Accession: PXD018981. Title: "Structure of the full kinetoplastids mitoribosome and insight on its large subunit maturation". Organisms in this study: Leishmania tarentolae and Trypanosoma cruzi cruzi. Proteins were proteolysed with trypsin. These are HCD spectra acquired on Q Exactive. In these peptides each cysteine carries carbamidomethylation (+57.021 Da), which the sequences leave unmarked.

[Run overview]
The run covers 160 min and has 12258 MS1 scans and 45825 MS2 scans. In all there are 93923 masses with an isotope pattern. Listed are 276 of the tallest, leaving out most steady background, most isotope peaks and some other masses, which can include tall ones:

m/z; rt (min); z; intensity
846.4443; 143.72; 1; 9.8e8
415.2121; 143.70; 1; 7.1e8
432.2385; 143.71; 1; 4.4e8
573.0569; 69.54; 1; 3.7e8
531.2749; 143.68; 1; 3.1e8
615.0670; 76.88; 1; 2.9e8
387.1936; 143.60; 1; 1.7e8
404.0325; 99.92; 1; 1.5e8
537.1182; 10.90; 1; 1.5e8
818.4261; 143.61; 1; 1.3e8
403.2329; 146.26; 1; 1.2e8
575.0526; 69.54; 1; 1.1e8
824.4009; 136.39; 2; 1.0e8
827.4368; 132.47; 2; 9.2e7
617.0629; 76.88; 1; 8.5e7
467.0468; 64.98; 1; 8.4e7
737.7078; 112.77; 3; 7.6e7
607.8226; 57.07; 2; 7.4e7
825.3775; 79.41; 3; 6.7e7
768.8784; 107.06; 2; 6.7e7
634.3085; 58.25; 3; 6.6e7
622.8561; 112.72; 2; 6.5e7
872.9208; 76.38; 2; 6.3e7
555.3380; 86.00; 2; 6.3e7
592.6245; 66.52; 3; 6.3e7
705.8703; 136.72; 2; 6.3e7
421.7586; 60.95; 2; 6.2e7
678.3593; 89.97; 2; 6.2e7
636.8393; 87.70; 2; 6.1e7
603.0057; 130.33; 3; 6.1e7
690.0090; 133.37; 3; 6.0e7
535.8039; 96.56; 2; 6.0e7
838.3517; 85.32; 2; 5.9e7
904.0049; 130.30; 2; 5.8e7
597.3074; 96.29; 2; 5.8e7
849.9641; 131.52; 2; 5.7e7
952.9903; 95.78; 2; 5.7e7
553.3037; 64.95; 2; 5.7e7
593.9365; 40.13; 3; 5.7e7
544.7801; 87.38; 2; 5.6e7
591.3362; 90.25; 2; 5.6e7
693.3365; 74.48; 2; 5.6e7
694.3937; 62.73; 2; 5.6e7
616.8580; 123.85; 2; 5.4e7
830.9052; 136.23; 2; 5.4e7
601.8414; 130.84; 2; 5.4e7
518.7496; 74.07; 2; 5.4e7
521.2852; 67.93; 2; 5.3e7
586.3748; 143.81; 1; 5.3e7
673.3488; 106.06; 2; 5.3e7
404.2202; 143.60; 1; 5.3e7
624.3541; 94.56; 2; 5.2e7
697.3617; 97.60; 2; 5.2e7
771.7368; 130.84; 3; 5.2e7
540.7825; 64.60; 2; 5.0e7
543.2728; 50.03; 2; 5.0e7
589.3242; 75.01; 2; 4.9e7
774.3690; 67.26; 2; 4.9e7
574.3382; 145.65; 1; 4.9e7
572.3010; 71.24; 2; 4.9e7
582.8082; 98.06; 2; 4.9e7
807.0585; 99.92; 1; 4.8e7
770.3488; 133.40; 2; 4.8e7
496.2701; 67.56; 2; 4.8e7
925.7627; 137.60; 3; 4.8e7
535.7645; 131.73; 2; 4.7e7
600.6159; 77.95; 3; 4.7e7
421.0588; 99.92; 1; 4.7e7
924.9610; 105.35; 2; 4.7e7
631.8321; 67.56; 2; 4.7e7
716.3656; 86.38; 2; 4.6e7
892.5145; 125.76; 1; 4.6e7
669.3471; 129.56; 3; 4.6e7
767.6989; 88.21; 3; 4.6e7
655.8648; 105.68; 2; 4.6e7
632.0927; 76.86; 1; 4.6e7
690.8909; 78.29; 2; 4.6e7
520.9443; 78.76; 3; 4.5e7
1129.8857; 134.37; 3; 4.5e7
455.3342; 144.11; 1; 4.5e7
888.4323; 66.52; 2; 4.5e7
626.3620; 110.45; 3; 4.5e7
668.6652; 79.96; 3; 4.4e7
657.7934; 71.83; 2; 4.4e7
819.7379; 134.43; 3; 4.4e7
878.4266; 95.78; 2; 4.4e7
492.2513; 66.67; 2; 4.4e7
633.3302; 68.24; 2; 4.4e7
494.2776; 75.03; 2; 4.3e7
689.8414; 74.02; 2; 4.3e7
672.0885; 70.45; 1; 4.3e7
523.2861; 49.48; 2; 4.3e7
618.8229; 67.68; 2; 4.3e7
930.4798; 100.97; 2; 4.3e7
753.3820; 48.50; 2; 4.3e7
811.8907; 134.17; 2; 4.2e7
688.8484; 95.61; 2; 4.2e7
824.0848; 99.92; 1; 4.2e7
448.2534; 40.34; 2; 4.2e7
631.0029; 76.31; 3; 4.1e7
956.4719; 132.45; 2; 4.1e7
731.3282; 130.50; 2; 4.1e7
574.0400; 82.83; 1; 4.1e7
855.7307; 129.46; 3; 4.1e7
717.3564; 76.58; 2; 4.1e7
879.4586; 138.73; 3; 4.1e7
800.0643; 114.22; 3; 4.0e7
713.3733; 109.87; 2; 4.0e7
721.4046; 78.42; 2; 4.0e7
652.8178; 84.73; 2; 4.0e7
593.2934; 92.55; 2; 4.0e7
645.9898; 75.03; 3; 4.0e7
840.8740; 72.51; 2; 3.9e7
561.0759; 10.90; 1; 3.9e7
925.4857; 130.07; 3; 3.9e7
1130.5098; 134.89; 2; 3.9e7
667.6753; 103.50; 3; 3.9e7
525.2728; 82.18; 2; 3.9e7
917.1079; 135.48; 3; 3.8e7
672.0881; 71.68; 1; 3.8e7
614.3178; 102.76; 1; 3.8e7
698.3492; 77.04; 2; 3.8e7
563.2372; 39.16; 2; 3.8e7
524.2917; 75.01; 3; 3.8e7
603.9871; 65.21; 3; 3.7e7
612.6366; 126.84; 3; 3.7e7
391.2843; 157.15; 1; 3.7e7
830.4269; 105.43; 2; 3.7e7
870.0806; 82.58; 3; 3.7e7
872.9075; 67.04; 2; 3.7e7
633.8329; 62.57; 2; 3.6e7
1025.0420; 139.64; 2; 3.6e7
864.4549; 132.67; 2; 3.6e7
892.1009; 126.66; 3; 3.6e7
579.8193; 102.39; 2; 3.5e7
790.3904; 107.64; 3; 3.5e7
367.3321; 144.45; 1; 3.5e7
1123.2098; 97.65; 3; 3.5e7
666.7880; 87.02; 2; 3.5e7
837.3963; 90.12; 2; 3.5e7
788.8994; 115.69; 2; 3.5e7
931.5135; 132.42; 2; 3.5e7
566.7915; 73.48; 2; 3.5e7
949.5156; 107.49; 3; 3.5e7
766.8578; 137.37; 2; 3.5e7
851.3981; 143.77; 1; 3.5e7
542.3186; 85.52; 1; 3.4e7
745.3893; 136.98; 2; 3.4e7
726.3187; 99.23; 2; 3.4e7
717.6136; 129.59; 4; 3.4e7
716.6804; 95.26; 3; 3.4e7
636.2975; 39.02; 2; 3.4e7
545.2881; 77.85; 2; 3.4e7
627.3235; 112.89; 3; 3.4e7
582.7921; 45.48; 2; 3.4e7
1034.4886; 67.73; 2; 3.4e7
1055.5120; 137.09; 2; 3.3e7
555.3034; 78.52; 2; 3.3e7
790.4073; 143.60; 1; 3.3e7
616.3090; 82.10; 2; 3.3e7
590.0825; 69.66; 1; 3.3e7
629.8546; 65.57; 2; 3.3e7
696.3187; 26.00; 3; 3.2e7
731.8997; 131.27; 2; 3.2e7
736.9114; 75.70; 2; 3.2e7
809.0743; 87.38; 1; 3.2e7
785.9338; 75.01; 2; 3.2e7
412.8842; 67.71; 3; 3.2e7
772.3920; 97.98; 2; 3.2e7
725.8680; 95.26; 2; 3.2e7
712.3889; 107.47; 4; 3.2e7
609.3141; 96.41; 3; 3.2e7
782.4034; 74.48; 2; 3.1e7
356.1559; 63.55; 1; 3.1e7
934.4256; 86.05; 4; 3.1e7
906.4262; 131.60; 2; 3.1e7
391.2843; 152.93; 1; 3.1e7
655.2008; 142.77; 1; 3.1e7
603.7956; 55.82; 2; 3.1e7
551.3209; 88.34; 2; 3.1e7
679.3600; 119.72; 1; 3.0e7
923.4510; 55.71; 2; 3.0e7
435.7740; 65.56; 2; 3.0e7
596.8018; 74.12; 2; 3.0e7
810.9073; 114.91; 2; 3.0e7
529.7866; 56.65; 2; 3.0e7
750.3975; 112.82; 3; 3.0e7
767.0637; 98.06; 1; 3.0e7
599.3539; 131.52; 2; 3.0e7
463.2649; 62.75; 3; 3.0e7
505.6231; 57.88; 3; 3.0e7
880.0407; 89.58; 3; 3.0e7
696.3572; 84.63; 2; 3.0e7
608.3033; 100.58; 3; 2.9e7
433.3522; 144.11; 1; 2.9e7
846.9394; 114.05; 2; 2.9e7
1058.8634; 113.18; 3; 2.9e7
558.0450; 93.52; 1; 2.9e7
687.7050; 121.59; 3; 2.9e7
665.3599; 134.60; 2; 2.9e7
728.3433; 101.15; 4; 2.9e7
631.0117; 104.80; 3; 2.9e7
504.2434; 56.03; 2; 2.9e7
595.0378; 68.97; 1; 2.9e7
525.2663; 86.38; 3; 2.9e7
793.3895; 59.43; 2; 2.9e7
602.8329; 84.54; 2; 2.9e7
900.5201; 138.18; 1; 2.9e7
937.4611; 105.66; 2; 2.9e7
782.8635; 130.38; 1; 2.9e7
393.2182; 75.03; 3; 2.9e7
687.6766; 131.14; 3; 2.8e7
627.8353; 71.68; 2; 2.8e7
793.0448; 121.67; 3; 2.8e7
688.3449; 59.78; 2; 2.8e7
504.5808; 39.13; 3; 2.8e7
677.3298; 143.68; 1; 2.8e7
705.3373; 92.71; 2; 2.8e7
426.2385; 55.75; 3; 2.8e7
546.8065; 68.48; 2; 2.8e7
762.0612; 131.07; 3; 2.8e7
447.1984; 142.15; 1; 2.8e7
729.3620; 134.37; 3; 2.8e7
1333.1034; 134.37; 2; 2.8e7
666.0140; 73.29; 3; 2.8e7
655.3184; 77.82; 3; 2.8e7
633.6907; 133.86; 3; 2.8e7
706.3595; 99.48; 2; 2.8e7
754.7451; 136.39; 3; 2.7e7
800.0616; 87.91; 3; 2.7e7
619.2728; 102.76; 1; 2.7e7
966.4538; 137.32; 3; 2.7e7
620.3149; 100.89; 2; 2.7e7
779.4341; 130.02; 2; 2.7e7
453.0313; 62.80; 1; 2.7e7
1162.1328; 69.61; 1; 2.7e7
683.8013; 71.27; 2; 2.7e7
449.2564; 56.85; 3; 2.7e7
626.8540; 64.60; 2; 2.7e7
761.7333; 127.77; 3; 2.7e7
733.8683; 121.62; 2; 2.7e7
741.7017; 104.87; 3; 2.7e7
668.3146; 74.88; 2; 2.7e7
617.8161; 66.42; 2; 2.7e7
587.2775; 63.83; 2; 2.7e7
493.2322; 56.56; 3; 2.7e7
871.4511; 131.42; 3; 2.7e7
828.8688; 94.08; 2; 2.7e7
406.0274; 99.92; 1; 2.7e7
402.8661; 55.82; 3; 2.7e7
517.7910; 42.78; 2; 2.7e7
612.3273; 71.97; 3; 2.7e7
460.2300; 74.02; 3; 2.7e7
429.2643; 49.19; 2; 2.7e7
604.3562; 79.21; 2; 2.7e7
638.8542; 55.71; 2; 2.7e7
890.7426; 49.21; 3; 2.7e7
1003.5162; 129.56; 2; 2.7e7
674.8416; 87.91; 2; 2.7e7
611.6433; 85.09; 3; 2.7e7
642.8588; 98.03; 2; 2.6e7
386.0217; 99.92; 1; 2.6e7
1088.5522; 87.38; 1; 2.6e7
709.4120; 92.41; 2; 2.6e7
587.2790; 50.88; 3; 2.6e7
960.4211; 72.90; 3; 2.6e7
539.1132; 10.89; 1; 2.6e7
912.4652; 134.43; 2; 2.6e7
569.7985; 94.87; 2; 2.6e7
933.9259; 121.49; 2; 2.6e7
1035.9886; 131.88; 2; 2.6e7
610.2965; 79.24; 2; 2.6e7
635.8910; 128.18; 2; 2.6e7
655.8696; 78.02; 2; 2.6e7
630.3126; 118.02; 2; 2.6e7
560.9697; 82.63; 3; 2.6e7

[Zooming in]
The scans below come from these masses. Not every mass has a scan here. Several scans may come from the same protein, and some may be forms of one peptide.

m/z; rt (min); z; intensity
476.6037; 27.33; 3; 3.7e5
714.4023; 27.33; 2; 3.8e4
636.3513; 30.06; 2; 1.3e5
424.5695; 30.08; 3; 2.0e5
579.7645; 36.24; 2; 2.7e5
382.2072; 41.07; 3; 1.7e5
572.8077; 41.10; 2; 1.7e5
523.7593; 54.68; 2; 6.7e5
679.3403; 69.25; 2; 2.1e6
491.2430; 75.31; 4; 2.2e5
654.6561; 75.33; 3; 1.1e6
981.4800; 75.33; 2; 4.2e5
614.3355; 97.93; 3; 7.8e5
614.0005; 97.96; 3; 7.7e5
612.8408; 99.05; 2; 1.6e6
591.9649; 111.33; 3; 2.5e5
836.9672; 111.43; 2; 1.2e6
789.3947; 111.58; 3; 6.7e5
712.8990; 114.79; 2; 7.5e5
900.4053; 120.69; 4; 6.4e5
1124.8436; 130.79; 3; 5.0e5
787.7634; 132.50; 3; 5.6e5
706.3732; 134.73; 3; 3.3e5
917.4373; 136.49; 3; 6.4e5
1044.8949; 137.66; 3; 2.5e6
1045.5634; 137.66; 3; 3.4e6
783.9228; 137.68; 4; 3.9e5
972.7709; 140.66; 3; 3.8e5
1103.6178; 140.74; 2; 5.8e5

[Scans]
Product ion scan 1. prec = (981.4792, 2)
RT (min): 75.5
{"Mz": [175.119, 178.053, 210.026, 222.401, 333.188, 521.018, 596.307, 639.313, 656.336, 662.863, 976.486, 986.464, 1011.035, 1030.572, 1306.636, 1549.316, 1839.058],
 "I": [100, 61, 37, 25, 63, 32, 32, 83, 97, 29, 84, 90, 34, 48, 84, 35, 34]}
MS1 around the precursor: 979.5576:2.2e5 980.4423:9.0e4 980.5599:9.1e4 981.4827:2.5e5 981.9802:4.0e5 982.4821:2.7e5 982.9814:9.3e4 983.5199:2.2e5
Interpretation: SFVGSAVRGDCAVPPESAR
Certainty: low
From: DUF4139 domain-containing protein (LtaPh_3010400, A0A640KT96), if the peptide is right
Identified fragments: {"y1": 175.119, "y3": 333.188, "y6-NH3": 639.313, "y6": 656.336, "b10": 976.486, "y9": 986.464}

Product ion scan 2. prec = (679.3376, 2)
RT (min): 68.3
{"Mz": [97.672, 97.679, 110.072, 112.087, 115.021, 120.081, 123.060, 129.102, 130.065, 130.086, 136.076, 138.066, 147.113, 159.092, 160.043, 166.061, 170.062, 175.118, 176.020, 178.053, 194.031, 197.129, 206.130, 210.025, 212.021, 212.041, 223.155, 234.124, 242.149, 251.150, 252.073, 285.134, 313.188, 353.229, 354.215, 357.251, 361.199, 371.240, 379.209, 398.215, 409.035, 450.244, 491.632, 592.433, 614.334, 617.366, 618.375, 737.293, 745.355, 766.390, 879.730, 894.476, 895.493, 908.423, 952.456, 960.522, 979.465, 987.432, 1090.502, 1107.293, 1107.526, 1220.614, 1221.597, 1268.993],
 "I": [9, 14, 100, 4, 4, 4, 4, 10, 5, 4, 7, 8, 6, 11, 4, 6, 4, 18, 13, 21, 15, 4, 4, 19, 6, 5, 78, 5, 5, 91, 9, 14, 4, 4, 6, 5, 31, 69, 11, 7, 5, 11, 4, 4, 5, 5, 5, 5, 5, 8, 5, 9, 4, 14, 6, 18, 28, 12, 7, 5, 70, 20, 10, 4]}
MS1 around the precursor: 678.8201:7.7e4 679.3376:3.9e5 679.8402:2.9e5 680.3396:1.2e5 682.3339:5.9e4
Interpretation: HLQAYMQDPVR
Certainty: high
From: DUF4139 domain-containing protein (LtaPh_3010400, A0A640KT96)
Identified fragments: {"Imm-H": 110.072, "Imm-R-NH3": 112.087, "Imm-Y": 136.076, "y1": 175.118, "int PV": 197.129, "a2": 223.155, "int LQ": 242.149, "b2": 251.150, "int LQA": 313.188, "y3-H2O": 353.229, "y3-NH3": 354.215, "b3-H2O": 361.199, "y3": 371.240, "b3": 379.209, "b4": 450.244, "y7": 908.423, "y8": 979.465, "b8": 987.432, "y9-NH3": 1090.502, "y9": 1107.526, "y10": 1220.614}

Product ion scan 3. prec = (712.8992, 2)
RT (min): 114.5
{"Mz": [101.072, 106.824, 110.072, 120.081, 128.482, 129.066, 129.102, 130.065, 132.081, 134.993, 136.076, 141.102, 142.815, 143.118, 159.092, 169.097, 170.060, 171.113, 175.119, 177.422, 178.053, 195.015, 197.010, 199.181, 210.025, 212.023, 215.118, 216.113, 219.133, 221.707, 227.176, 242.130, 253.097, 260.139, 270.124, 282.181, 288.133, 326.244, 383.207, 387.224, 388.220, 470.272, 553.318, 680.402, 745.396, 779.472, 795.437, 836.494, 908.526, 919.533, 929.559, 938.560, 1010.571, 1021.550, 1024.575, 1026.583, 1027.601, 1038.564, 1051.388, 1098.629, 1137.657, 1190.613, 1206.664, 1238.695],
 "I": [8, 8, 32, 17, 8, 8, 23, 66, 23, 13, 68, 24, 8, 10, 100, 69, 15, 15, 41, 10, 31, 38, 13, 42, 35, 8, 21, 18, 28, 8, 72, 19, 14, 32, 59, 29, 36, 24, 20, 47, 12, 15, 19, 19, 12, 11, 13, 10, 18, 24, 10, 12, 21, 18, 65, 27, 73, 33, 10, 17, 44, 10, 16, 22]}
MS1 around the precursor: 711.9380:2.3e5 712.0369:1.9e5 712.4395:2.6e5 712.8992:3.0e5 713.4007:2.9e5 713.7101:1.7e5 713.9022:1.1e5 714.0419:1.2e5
Interpretation: WTISTRPPVPAIS
Certainty: high
From: DUF4139 domain-containing protein (LtaPh_3010400, A0A640KT96)
Identified fragments: {"Imm-W": 159.092, "y2": 219.133, "a2": 260.139, "b2-H2O": 270.124, "int PAI": 282.181, "b2": 288.133, "b3-H2O": 383.207, "y4": 387.224, "y7": 680.402, "b6": 745.396, "y8": 836.494, "y9-H2O": 919.533, "a9": 1010.571, "b9-NH3": 1021.550, "y10": 1024.575, "b9": 1038.564, "y11": 1137.657, "b11": 1206.664, "y12": 1238.695}

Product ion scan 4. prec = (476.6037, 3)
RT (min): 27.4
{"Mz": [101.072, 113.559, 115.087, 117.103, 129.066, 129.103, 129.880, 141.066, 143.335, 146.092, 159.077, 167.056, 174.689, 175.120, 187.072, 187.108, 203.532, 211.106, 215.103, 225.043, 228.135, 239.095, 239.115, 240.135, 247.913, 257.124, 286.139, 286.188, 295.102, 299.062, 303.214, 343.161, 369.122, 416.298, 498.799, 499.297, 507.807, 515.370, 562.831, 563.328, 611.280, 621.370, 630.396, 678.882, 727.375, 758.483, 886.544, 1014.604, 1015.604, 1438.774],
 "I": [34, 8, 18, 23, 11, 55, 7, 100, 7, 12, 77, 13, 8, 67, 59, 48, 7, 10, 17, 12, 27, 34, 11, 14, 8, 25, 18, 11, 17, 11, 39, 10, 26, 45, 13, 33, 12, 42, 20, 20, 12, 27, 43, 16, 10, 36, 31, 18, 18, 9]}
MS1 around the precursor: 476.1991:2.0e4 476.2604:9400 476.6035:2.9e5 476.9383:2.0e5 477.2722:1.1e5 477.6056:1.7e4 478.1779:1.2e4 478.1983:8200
Interpretation: ADVQQQKDVIKR
Certainty: high
From: DUF4139 domain-containing protein (LtaPh_3010400, A0A640KT96)
Identified fragments: {"Imm-Q": 101.072, "a2": 159.077, "y1": 175.120, "b2": 187.072, "int DV-CO": 187.108, "int DV": 215.103, "int VQ": 228.135, "int QQ": 257.124, "b3": 286.139, "y2-NH3": 286.188, "y2": 303.214, "int DVQ": 343.161, "y3": 416.298, "y8-H2O(2+)": 498.799, "y8-NH3(2+)": 499.297, "y8(2+)": 507.807, "y4": 515.370, "y9-H2O(2+)": 562.831, "y9-NH3(2+)": 563.328, "y10(2+)": 621.370, "y5": 630.396, "y11(2+)": 678.882, "y6": 758.483, "y7": 886.544, "y8": 1014.604, "y8 iso1": 1015.604}

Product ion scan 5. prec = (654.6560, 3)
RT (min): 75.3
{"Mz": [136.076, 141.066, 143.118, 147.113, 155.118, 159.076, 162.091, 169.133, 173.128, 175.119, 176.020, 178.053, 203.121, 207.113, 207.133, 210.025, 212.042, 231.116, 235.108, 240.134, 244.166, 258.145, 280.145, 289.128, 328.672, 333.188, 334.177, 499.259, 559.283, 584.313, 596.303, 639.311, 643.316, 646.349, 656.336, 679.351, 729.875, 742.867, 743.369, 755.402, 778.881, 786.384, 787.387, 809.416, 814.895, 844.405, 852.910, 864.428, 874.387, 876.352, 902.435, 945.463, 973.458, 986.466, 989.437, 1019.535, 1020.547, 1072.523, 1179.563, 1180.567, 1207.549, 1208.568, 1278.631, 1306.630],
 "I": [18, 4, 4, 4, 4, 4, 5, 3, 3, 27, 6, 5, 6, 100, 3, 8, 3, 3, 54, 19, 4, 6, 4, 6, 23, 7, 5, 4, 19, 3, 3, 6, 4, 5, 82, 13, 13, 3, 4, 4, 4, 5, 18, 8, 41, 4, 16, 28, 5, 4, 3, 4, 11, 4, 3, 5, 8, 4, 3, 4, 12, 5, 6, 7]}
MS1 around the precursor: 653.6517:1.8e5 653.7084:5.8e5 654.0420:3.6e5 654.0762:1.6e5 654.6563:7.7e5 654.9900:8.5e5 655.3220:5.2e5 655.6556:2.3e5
Interpretation: SFVGSAVRGDCAVPPESAR
Certainty: high
From: DUF4139 domain-containing protein (LtaPh_3010400, A0A640KT96)
Identified fragments: {"int SA-H2O": 141.066, "int SA": 159.076, "y1": 175.119, "a2": 207.113, "b2": 235.108, "int SAV-H2O": 240.134, "int SAV": 258.145, "y5(2+)": 280.145, "y6(2+)": 328.672, "y3": 333.188, "b3": 334.177, "y5": 559.283, "y6-NH3": 639.311, "y6": 656.336, "y14(2+)": 742.867, "y14(2+) iso1": 743.369, "y7": 755.402, "y15(2+)": 786.384, "y8-NH3": 809.416, "y16(2+)": 814.895, "y17(2+)": 864.428, "y9": 986.466, "a12": 1179.563, "a12 iso1": 1180.567, "b12": 1207.549, "a13": 1278.631, "b13": 1306.630}

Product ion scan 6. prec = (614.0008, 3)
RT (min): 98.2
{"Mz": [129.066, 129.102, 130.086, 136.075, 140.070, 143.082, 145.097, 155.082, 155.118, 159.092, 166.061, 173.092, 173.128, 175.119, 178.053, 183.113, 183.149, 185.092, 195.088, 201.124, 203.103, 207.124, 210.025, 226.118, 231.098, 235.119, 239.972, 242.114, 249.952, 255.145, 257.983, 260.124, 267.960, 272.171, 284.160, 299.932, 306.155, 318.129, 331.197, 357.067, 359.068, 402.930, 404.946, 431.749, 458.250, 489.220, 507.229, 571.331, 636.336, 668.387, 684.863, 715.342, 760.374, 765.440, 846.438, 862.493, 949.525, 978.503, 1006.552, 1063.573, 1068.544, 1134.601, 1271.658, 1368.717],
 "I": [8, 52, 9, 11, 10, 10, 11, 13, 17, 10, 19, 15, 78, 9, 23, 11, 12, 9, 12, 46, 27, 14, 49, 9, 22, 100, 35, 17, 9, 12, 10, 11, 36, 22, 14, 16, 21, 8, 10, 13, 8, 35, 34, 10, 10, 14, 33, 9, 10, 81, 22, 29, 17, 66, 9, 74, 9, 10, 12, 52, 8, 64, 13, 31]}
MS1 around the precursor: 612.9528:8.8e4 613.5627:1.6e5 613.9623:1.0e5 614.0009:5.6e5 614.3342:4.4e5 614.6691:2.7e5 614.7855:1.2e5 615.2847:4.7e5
Interpretation: LSTAVPHAGGSPPPLWPR
Certainty: high
From: DUF4139 domain-containing protein (LtaPh_3010400, A0A640KT96)
Identified fragments: {"int AG": 129.066, "int TA-CO": 145.097, "int TA-H2O": 155.082, "Imm-W": 159.092, "int TA": 173.092, "a2": 173.128, "y1": 175.119, "b2-H2O": 183.113, "int SP": 185.092, "b2": 201.124, "int PH-CO": 207.124, "int PH": 235.119, "int GSP": 242.114, "y2-NH3": 255.145, "int STA": 260.124, "y2": 272.171, "b3-H2O": 284.160, "int PHA": 306.155, "y7(2+)": 431.749, "y3": 458.250, "int PHAGGS": 507.229, "y4": 571.331, "y12(2+)": 636.336, "y5": 668.387, "y13(2+)": 684.863, "y6": 765.440, "y7": 862.493, "y8": 949.525, "b11": 978.503, "y9": 1006.552, "y10": 1063.573, "y11": 1134.601, "y12": 1271.658, "y13": 1368.717}

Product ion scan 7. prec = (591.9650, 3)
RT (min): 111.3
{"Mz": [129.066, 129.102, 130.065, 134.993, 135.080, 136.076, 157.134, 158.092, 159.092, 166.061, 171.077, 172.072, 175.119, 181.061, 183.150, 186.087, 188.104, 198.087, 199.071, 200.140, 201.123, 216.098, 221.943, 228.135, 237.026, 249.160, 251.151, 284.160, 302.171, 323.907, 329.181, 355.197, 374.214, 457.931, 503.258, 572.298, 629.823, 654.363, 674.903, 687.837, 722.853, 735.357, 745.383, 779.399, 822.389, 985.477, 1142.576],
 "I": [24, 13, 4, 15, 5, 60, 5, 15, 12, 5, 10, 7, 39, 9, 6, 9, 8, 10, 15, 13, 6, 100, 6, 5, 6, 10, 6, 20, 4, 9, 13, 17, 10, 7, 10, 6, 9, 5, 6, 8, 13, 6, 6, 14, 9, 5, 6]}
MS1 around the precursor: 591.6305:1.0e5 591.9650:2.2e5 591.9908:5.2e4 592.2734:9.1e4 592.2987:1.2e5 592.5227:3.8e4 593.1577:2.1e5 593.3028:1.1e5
Interpretation: TNLADVEERLEEAQR picked at isotope +1
Certainty: high
From: DUF4139 domain-containing protein (LtaPh_3010400, A0A640KT96)
Identified fragments: {"y1-NH3": 158.092, "y1": 175.119, "a2": 188.104, "b2-H2O": 198.087, "b2-NH3": 199.071, "int NL-CO": 200.140, "b2": 216.098, "int NL": 228.135, "b3": 329.181, "y3": 374.214, "y4": 503.258, "y10(2+)": 629.823, "y12(2+)": 722.853, "y6": 745.383, "y13(2+)": 779.399}

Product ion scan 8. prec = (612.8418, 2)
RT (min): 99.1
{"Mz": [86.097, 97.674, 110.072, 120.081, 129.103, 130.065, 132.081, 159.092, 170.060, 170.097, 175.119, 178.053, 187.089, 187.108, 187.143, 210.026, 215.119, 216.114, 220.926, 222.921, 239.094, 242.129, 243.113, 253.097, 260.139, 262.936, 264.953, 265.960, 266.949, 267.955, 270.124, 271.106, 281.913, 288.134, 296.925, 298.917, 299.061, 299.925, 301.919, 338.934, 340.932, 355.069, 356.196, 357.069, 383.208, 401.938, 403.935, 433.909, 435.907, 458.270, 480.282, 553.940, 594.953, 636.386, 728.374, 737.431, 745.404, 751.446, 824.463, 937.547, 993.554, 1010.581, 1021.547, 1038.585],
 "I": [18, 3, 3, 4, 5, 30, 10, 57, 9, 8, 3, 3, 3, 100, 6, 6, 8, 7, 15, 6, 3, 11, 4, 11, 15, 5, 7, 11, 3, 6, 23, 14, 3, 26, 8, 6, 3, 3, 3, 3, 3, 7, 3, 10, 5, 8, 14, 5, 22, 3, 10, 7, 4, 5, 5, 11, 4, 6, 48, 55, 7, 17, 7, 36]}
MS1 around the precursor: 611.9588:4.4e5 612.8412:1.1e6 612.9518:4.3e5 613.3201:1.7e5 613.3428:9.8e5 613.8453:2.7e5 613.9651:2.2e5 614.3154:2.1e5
Compared with scan 3, the neutral mass is about 200.11 Da lighter. The peaks in common include that scan's b2 and b6. Shifted by that mass: that scan's y4 to 187.108 (y2 here), y7 to 480.282 (y5 here), y8 to 636.386 (y6 here), y10 to 824.463 (y8 here), y11 to 937.547 (y9 here).
Interpretation: WTISTRPPVPA
Certainty: high
From: DUF4139 domain-containing protein (LtaPh_3010400, A0A640KT96)
Identified fragments: {"Imm-L/I": 86.097, "Imm-W": 159.092, "y2": 187.108, "a2": 260.139, "b2-H2O": 270.124, "b2": 288.134, "b3-H2O": 383.208, "int ISTR": 458.270, "y5": 480.282, "y6": 636.386, "b6-NH3": 728.374, "y7": 737.431, "b6": 745.404, "y8": 824.463, "y9": 937.547, "b9-NH3": 1021.547}

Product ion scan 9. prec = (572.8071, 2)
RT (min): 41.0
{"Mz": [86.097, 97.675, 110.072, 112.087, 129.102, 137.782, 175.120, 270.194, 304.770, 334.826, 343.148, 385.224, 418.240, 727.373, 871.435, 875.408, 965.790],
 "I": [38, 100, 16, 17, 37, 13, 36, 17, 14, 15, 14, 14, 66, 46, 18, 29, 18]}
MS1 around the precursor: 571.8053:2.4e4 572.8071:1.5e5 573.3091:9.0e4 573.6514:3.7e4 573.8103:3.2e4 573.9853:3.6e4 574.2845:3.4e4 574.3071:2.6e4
Interpretation: LRDLGGDSGVR
Certainty: high
From: DUF4139 domain-containing protein (LtaPh_3010400, A0A640KT96)
Identified fragments: {"Imm-L/I": 86.097, "Imm-R-NH3": 112.087, "y1": 175.120, "b2": 270.194, "b3": 385.224, "y4": 418.240, "b7": 727.373, "b9": 871.435, "y9": 875.408}

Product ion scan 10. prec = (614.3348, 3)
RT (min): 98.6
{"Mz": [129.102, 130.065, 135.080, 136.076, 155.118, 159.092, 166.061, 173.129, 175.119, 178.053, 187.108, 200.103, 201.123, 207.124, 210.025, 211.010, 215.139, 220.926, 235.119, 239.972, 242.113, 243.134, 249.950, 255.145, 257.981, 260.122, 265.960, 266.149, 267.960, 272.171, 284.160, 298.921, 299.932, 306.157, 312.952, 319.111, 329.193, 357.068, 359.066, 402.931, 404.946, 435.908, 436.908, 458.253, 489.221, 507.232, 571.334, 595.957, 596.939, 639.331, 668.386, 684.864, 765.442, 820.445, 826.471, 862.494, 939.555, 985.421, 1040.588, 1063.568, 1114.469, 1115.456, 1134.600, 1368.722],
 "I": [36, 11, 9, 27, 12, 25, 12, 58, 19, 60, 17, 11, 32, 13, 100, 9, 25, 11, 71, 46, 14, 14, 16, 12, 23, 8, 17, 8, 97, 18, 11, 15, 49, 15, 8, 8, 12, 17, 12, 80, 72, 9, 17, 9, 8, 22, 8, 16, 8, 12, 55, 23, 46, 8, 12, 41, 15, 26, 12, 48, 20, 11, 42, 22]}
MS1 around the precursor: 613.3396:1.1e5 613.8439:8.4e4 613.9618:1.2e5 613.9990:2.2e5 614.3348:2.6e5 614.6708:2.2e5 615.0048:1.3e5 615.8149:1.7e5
Interpretation: LSTAVPHAGGSPPPLWPR picked at isotope +1
Certainty: high
From: DUF4139 domain-containing protein (LtaPh_3010400, A0A640KT96)
Identified fragments: {"Imm-W": 159.092, "a2": 173.129, "y1": 175.119, "b2": 201.123, "int GSP": 242.113, "y2-NH3": 255.145, "int STA": 260.122, "y2": 272.171, "b3-H2O": 284.160, "int PHA": 306.157, "y3": 458.253, "int PHAGGS": 507.232, "y4": 571.334, "y5": 668.386, "y13(2+)": 684.864, "y6": 765.442, "y16(2+)": 820.445, "y7": 862.494, "y10": 1063.568, "y11": 1134.600, "y13": 1368.722}

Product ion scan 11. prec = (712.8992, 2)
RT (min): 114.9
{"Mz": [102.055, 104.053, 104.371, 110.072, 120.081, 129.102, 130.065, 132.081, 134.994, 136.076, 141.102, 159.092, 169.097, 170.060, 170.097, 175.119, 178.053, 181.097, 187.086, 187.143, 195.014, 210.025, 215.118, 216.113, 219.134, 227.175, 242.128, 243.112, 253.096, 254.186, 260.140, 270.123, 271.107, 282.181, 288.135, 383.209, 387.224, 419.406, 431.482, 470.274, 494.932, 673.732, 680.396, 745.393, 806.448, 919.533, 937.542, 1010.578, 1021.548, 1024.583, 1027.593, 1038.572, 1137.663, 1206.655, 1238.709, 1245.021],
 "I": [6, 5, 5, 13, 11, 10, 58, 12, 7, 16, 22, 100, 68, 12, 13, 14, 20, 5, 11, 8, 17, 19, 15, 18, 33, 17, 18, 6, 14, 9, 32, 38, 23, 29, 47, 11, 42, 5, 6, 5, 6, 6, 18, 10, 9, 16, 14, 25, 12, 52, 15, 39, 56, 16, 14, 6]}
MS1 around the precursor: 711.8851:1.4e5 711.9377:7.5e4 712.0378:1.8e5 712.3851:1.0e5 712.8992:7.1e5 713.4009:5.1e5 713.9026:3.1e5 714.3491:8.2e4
Same precursor as scan 3 and at about the same time. The peaks in common include scan 3's b9, b11, y2, y4, y7, y10, y11 and y12.
Interpretation: WTISTRPPVPAIS
Certainty: high
From: DUF4139 domain-containing protein (LtaPh_3010400, A0A640KT96)
Identified fragments: {"int PA-CO": 141.102, "Imm-W": 159.092, "int PA": 169.097, "y2": 219.134, "a2": 260.140, "b2-H2O": 270.123, "int PAI": 282.181, "b2": 288.135, "b3-H2O": 383.209, "y4": 387.224, "y7": 680.396, "b6": 745.393, "y9-H2O": 919.533, "y9": 937.542, "a9": 1010.578, "b9-NH3": 1021.548, "y10": 1024.583, "b9": 1038.572, "y11": 1137.663, "b11": 1206.655, "y12": 1238.709}

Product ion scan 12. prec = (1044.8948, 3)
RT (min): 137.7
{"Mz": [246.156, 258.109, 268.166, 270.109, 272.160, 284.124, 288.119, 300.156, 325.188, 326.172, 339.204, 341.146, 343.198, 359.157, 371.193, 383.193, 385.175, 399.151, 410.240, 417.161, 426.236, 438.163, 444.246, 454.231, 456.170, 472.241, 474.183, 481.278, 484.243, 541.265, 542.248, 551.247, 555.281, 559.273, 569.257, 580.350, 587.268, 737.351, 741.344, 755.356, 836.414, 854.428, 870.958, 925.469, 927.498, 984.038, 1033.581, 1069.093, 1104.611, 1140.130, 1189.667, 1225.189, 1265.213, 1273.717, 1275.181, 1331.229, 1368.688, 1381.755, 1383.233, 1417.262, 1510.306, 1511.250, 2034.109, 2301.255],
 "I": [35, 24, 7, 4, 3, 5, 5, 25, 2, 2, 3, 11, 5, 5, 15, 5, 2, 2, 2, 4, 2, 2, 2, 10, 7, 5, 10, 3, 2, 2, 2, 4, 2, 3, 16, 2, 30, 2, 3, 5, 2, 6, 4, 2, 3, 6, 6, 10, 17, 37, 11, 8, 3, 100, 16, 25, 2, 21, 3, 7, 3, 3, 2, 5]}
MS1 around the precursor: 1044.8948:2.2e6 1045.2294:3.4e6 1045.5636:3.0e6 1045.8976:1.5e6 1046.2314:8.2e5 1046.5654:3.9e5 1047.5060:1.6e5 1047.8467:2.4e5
Interpretation: IGEATDPAVAAAVLLQNISPVRETVQQDAR
Certainty: high
From: DUF4139 domain-containing protein (LtaPh_3010400, A0A640KT96)
Identified fragments: {"y2": 246.156, "int GEA": 258.109, "int PAV": 268.166, "int ATD-H2O": 270.109, "a3": 272.160, "int DPA": 284.124, "int ATD": 288.119, "b3": 300.156, "int PAVA": 339.204, "a4": 343.198, "int GEAT": 359.157, "b4": 371.193, "int DPAV": 383.193, "int ATDP": 385.175, "int PAVAA": 410.240, "int EATD": 417.161, "a5": 444.246, "b5-H2O": 454.231, "b5": 472.241, "int PAVAAA": 481.278, "a6": 559.273, "b6-H2O": 569.257, "b6": 587.268, "b8-H2O": 737.351, "b8": 755.356, "b9-H2O": 836.414, "b9": 854.428, "y15(2+)": 870.958, "b10": 925.469, "y16(2+)": 927.498, "y17(2+)": 984.038, "y18(2+)": 1033.581, "y19(2+)": 1069.093, "y20(2+)": 1104.611, "y21(2+)": 1140.130, "y22(2+)": 1189.667, "y23(2+)": 1225.189, "y24(2+)": 1273.717, "y25(2+)": 1331.229, "y12-NH3": 1368.688, "y26(2+)": 1381.755, "y27(2+)": 1417.262, "y29(2+)": 1510.306}

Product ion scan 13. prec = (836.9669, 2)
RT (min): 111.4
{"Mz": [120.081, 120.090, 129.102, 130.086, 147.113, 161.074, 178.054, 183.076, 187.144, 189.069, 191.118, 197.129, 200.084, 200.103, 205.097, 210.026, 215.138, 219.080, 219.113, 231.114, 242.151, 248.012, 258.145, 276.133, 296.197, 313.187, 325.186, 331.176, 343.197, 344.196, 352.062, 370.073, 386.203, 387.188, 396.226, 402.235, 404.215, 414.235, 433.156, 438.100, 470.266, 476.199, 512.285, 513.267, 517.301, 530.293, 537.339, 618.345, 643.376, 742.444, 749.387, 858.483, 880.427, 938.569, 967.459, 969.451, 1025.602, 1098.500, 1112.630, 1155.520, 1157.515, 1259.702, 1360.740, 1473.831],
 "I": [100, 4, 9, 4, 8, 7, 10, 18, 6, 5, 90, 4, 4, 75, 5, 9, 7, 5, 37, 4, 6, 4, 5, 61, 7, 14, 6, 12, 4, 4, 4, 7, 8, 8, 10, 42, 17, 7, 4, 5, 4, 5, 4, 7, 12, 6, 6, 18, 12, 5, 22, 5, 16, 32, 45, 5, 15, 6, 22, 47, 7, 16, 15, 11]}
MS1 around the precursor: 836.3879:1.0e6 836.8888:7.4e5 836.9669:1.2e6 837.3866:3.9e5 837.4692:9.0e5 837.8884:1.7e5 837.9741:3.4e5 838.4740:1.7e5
Interpretation: AQLTFSSPVVLQPSAK
Certainty: high
From: DUF4139 domain-containing protein (LtaPh_3010400, A0A640KT96)
Identified fragments: {"Imm-F": 120.081, "y1-H2O": 129.102, "y1-NH3": 130.086, "y1": 147.113, "b2-NH3": 183.076, "int LT-CO": 187.144, "int PV": 197.129, "b2": 200.103, "int LT": 215.138, "int QL": 242.151, "int PVV": 296.197, "b3": 313.187, "int QLT-H2O": 325.186, "int QLT": 343.197, "b4-H2O": 396.226, "y4": 402.235, "b4": 414.235, "y5-H2O": 512.285, "y5-NH3": 513.267, "y5": 530.293, "int PVVLQ": 537.339, "y6": 643.376, "y7": 742.444, "y9": 938.569, "y10": 1025.602, "y11": 1112.630, "y12": 1259.702, "y13": 1360.740, "y14": 1473.831}

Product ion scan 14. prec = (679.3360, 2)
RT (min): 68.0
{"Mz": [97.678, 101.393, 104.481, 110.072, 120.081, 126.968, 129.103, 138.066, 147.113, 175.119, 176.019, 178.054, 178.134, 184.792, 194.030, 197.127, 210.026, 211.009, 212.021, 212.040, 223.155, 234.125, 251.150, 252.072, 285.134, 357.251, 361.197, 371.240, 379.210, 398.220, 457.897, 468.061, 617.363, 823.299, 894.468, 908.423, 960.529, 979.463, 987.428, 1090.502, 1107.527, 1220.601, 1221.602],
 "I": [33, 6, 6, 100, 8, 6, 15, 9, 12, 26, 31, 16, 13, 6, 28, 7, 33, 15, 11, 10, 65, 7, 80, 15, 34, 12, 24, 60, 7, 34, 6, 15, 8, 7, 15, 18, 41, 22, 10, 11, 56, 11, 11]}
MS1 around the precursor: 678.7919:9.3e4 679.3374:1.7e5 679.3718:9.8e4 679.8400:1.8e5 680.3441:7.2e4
Same precursor as scan 2 and at about the same time. The peaks in common include that scan's b3, b8, y1, y3, y7, y8, y9 and y10.
Interpretation: HLQAYMQDPVR
Certainty: high
From: DUF4139 domain-containing protein (LtaPh_3010400, A0A640KT96)
Identified fragments: {"Imm-H": 110.072, "y1": 175.119, "int PV": 197.127, "a2": 223.155, "b2": 251.150, "b3-H2O": 361.197, "y3": 371.240, "b3": 379.210, "y7": 908.423, "y8": 979.463, "b8": 987.428, "y9-NH3": 1090.502, "y9": 1107.527, "y10": 1220.601, "y10 iso1": 1221.602}

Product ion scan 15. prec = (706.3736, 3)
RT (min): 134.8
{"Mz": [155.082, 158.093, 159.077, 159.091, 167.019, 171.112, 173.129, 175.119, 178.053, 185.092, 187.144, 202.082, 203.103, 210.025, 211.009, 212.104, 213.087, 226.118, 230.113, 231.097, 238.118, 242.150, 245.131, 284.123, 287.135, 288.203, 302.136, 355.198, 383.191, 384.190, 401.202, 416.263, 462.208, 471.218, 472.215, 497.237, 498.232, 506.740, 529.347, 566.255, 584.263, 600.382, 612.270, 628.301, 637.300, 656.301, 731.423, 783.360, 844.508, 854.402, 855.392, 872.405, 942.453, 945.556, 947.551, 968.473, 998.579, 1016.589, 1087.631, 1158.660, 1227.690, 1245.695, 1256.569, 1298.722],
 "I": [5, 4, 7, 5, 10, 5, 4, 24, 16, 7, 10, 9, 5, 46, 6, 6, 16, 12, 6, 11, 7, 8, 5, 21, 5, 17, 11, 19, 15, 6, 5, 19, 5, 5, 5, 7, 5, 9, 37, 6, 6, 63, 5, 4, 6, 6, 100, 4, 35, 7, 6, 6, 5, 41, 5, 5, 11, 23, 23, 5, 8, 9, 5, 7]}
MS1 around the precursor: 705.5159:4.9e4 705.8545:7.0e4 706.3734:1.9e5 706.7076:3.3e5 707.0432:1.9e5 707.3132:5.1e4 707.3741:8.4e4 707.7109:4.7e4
Interpretation: no confident match

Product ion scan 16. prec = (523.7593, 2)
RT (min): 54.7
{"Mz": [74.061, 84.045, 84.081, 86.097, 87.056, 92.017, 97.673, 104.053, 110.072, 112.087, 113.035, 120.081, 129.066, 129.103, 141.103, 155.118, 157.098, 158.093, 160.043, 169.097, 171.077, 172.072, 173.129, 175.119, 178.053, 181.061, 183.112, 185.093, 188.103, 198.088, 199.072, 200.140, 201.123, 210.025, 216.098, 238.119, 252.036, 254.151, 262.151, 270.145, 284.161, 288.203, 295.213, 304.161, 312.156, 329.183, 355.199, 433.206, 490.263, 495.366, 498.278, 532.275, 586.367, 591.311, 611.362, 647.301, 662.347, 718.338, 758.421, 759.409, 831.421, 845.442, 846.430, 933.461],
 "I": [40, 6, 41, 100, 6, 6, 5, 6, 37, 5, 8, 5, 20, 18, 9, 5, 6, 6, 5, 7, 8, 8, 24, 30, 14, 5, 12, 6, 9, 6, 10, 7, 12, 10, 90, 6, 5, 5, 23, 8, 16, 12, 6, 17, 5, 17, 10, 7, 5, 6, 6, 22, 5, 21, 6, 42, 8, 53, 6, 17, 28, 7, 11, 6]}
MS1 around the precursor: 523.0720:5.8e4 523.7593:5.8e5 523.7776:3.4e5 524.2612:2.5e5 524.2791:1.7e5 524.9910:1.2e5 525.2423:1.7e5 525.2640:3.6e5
Interpretation: TNLADVEER
Certainty: high
From: DUF4139 domain-containing protein (LtaPh_3010400, A0A640KT96)
Identified fragments: {"a1": 74.061, "Imm-E-H2O": 84.045, "Imm-L/I": 86.097, "Imm-N": 87.056, "Imm-R-NH3": 112.087, "y1-NH3": 158.093, "y1": 175.119, "a2": 188.103, "b2-H2O": 198.088, "b2-NH3": 199.072, "b2": 216.098, "y2": 304.161, "b3-NH3": 312.156, "b3": 329.183, "y3": 433.206, "y4": 532.275, "y5": 647.301, "y6": 718.338, "y7": 831.421}

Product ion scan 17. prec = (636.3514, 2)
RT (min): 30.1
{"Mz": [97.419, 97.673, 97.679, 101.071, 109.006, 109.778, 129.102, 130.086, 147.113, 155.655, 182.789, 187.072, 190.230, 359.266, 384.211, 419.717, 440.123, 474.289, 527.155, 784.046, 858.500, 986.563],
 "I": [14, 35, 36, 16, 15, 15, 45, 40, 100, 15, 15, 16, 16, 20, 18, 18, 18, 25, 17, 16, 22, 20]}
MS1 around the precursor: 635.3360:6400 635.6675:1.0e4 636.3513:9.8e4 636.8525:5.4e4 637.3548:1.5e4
Relative to scan 4, this peptide measures about 156.10 Da lighter. Recurring here: scan 4's b2. Moved by the same mass: that scan's y2 to 147.113 (y1 here), y4 to 359.266 (y3 here), y5 to 474.289 (y4 here), y8 to 858.500 (y7 here).
Interpretation: ADVQQQKDVIK
Certainty: high
From: DUF4139 domain-containing protein (LtaPh_3010400, A0A640KT96)
Identified fragments: {"Imm-Q": 101.071, "y1-H2O": 129.102, "y1-NH3": 130.086, "y1": 147.113, "b2": 187.072, "y3": 359.266, "y4": 474.289, "y7": 858.500, "y8": 986.563}

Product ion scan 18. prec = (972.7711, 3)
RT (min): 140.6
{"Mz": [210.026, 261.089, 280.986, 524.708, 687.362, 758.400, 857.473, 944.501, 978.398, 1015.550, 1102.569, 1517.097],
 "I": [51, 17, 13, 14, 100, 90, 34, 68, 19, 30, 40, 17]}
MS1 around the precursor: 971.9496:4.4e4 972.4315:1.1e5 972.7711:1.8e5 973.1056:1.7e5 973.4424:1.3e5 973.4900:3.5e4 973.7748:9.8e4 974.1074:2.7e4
Interpretation: MGADCMGLAASNMIENFSASVAPMAAAAR picked at isotope +1
Certainty: fairly high
From: DUF4139 domain-containing protein (LtaPh_3010400, A0A640KT96)
Identified fragments: {"y7": 687.362, "y8": 758.400, "y9": 857.473, "y10": 944.501, "b10": 978.398, "y11": 1015.550, "y12": 1102.569}

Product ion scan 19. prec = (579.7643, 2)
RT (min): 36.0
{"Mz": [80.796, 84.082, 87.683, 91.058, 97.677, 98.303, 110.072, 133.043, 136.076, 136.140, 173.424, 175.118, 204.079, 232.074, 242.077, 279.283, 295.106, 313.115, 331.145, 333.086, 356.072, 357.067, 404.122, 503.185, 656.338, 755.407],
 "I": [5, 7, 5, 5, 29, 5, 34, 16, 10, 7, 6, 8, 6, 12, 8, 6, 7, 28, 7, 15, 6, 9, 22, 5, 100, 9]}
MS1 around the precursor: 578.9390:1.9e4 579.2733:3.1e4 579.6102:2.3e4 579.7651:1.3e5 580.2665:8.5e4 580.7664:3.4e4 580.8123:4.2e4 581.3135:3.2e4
Relative to scan 5, the neutral mass is about 803.43 Da lighter. Recurring here: scan 5's y1, y6 and y7. Shifted by that mass: that scan's b12 to 404.122 (b4 here), b13 to 503.185 (b5 here).
Interpretation: GDCAVPPESAR
Certainty: fairly high
From: DUF4139 domain-containing protein (LtaPh_3010400, A0A640KT96)
Identified fragments: {"Imm-C(cam)": 133.043, "y1": 175.118, "int CA-CO": 204.079, "int CA": 232.074, "int CAV": 331.145, "b3": 333.086, "b4": 404.122, "b5": 503.185, "y6": 656.338, "y7": 755.407}

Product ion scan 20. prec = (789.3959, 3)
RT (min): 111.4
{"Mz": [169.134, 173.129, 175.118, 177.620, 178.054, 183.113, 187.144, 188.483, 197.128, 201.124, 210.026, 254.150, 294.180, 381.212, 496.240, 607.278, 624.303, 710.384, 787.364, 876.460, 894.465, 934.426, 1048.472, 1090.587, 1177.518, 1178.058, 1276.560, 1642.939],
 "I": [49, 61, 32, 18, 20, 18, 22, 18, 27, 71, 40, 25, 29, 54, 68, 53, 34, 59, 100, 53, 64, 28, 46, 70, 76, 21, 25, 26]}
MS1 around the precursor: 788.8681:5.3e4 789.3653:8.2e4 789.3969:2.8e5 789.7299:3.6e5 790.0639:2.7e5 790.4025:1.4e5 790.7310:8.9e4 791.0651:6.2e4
Interpretation: no confident match

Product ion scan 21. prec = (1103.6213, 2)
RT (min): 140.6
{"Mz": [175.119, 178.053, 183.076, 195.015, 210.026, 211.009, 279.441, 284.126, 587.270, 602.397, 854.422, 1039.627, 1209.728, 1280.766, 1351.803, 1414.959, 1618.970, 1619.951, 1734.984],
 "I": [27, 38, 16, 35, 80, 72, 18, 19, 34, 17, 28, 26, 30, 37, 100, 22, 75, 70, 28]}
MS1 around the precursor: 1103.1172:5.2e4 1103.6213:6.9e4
Interpretation: IGEATDPAVAAAVLLQNISPVR picked at isotope +1
Certainty: fairly high
From: DUF4139 domain-containing protein (LtaPh_3010400, A0A640KT96)
Identified fragments: {"y1": 175.119, "int DPA": 284.126, "b6": 587.270, "b9": 854.422, "y9": 1039.627, "y11": 1209.728, "y12": 1280.766, "y13": 1351.803, "y16": 1618.970}

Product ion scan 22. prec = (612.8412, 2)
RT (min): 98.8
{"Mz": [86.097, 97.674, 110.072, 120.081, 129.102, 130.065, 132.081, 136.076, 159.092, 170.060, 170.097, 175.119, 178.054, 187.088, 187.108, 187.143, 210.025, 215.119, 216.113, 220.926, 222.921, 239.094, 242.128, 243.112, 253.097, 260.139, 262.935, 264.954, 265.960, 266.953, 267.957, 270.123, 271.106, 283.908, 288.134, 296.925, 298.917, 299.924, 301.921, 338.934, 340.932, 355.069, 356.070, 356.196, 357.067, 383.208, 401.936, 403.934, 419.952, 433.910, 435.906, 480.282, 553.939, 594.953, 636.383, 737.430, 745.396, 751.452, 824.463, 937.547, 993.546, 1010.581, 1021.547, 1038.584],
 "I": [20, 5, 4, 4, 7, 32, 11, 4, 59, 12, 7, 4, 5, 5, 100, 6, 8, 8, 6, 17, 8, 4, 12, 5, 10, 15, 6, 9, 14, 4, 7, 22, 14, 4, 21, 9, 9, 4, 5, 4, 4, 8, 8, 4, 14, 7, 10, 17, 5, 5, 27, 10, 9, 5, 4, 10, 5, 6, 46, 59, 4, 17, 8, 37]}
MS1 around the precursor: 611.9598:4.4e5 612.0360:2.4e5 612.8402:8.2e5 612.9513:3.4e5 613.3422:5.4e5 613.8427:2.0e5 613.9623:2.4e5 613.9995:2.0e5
The same precursor as scan 8 and at about the same time. The peaks in common include scan 8's b2, b6, y2, y5, y6, y7, y8 and y9.
Interpretation: WTISTRPPVPA
Certainty: high
From: DUF4139 domain-containing protein (LtaPh_3010400, A0A640KT96)
Identified fragments: {"Imm-L/I": 86.097, "Imm-W": 159.092, "y2": 187.108, "a2": 260.139, "b2-H2O": 270.123, "b2": 288.134, "b3-H2O": 383.208, "y5": 480.282, "y6": 636.383, "y7": 737.430, "b6": 745.396, "y8": 824.463, "y9": 937.547, "b9-NH3": 1021.547}

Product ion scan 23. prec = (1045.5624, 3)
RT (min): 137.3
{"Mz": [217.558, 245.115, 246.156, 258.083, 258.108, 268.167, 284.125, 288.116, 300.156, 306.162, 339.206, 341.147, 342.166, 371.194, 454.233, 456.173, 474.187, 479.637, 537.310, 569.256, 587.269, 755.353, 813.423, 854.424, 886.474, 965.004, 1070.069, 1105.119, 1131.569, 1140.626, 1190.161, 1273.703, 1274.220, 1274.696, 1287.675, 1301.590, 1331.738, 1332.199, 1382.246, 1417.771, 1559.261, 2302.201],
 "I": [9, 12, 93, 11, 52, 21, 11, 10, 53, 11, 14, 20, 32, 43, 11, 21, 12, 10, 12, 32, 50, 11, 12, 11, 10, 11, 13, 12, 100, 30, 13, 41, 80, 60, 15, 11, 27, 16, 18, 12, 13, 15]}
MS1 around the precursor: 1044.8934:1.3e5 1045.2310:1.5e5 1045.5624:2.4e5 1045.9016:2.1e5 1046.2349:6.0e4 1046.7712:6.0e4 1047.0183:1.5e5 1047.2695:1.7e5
Interpretation: IGEATDPAVAAAVLLQNISPVRETVQQDAR picked at isotope +2
Certainty: low
Other contenders: IGEATDPAVAAAVLLQN(+0.98)ISPVRETVQQDAR picked at isotope +1 - very low
From: DUF4139 domain-containing protein (LtaPh_3010400, A0A640KT96), if the peptide is right
Identified fragments under the best match: {"y2": 246.156, "int GEA": 258.108, "int PAV": 268.167, "int DPA": 284.125, "b3": 300.156, "b4": 371.194, "b5-H2O": 454.233, "b6-H2O": 569.256, "b6": 587.269, "b8": 755.353, "b9": 854.424, "y24(2+)": 1273.703}

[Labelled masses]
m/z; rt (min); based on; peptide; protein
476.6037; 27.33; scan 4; ADVQQQKDVIKR; DUF4139 domain-containing protein (A0A640KT96)
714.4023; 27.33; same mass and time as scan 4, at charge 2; ADVQQQKDVIKR; DUF4139 domain-containing protein (A0A640KT96)
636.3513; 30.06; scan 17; ADVQQQKDVIK; DUF4139 domain-containing protein (A0A640KT96)
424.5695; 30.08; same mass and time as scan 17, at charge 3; ADVQQQKDVIK; DUF4139 domain-containing protein (A0A640KT96)
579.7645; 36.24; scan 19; GDCAVPPESAR; DUF4139 domain-containing protein (A0A640KT96)
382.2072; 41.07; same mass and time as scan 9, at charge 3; LRDLGGDSGVR; DUF4139 domain-containing protein (A0A640KT96)
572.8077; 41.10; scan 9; LRDLGGDSGVR; DUF4139 domain-containing protein (A0A640KT96)
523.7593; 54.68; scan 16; TNLADVEER; DUF4139 domain-containing protein (A0A640KT96)
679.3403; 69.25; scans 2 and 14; HLQAYMQDPVR; DUF4139 domain-containing protein (A0A640KT96)
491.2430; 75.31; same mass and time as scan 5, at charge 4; SFVGSAVRGDCAVPPESAR; DUF4139 domain-containing protein (A0A640KT96)
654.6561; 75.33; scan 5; SFVGSAVRGDCAVPPESAR; DUF4139 domain-containing protein (A0A640KT96)
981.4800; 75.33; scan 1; SFVGSAVRGDCAVPPESAR (uncertain); DUF4139 domain-containing protein (A0A640KT96), if the peptide is right
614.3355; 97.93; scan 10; LSTAVPHAGGSPPPLWPR picked at isotope +1; DUF4139 domain-containing protein (A0A640KT96)
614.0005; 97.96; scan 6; LSTAVPHAGGSPPPLWPR; DUF4139 domain-containing protein (A0A640KT96)
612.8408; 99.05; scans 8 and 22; WTISTRPPVPA; DUF4139 domain-containing protein (A0A640KT96)
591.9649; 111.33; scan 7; TNLADVEERLEEAQR picked at isotope +1; DUF4139 domain-containing protein (A0A640KT96)
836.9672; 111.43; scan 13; AQLTFSSPVVLQPSAK; DUF4139 domain-containing protein (A0A640KT96)
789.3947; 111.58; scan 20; no label; -
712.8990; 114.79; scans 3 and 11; WTISTRPPVPAIS; DUF4139 domain-containing protein (A0A640KT96)
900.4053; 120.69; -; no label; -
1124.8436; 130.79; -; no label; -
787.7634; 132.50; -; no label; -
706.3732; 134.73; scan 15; no label; -
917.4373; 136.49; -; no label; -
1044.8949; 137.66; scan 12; IGEATDPAVAAAVLLQNISPVRETVQQDAR; DUF4139 domain-containing protein (A0A640KT96)
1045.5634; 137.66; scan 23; IGEATDPAVAAAVLLQNISPVRETVQQDAR picked at isotope +2 (only a guess); DUF4139 domain-containing protein (A0A640KT96), if the peptide is right
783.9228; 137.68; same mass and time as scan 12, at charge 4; IGEATDPAVAAAVLLQNISPVRETVQQDAR; DUF4139 domain-containing protein (A0A640KT96)
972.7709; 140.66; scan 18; MGADCMGLAASNMIENFSASVAPMAAAAR picked at isotope +1; DUF4139 domain-containing protein (A0A640KT96)
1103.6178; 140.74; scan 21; IGEATDPAVAAAVLLQNISPVR picked at isotope +1; DUF4139 domain-containing protein (A0A640KT96)

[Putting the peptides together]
- Scans 2, 3, 4, 5, 6, 7, 8, 9, 10, 11, 12, 13, 14, 16, 17, 18, 19, 21 and 22: 15 peptides of DUF4139 domain-containing protein (LtaPh_3010400, A0A640KT96). These scans cover residues 20-35, 58-99, 126-155, 179-193, 195-205, 279-309 and 321-349 of its 578 residues. Scans 1 and 23 may belong here too.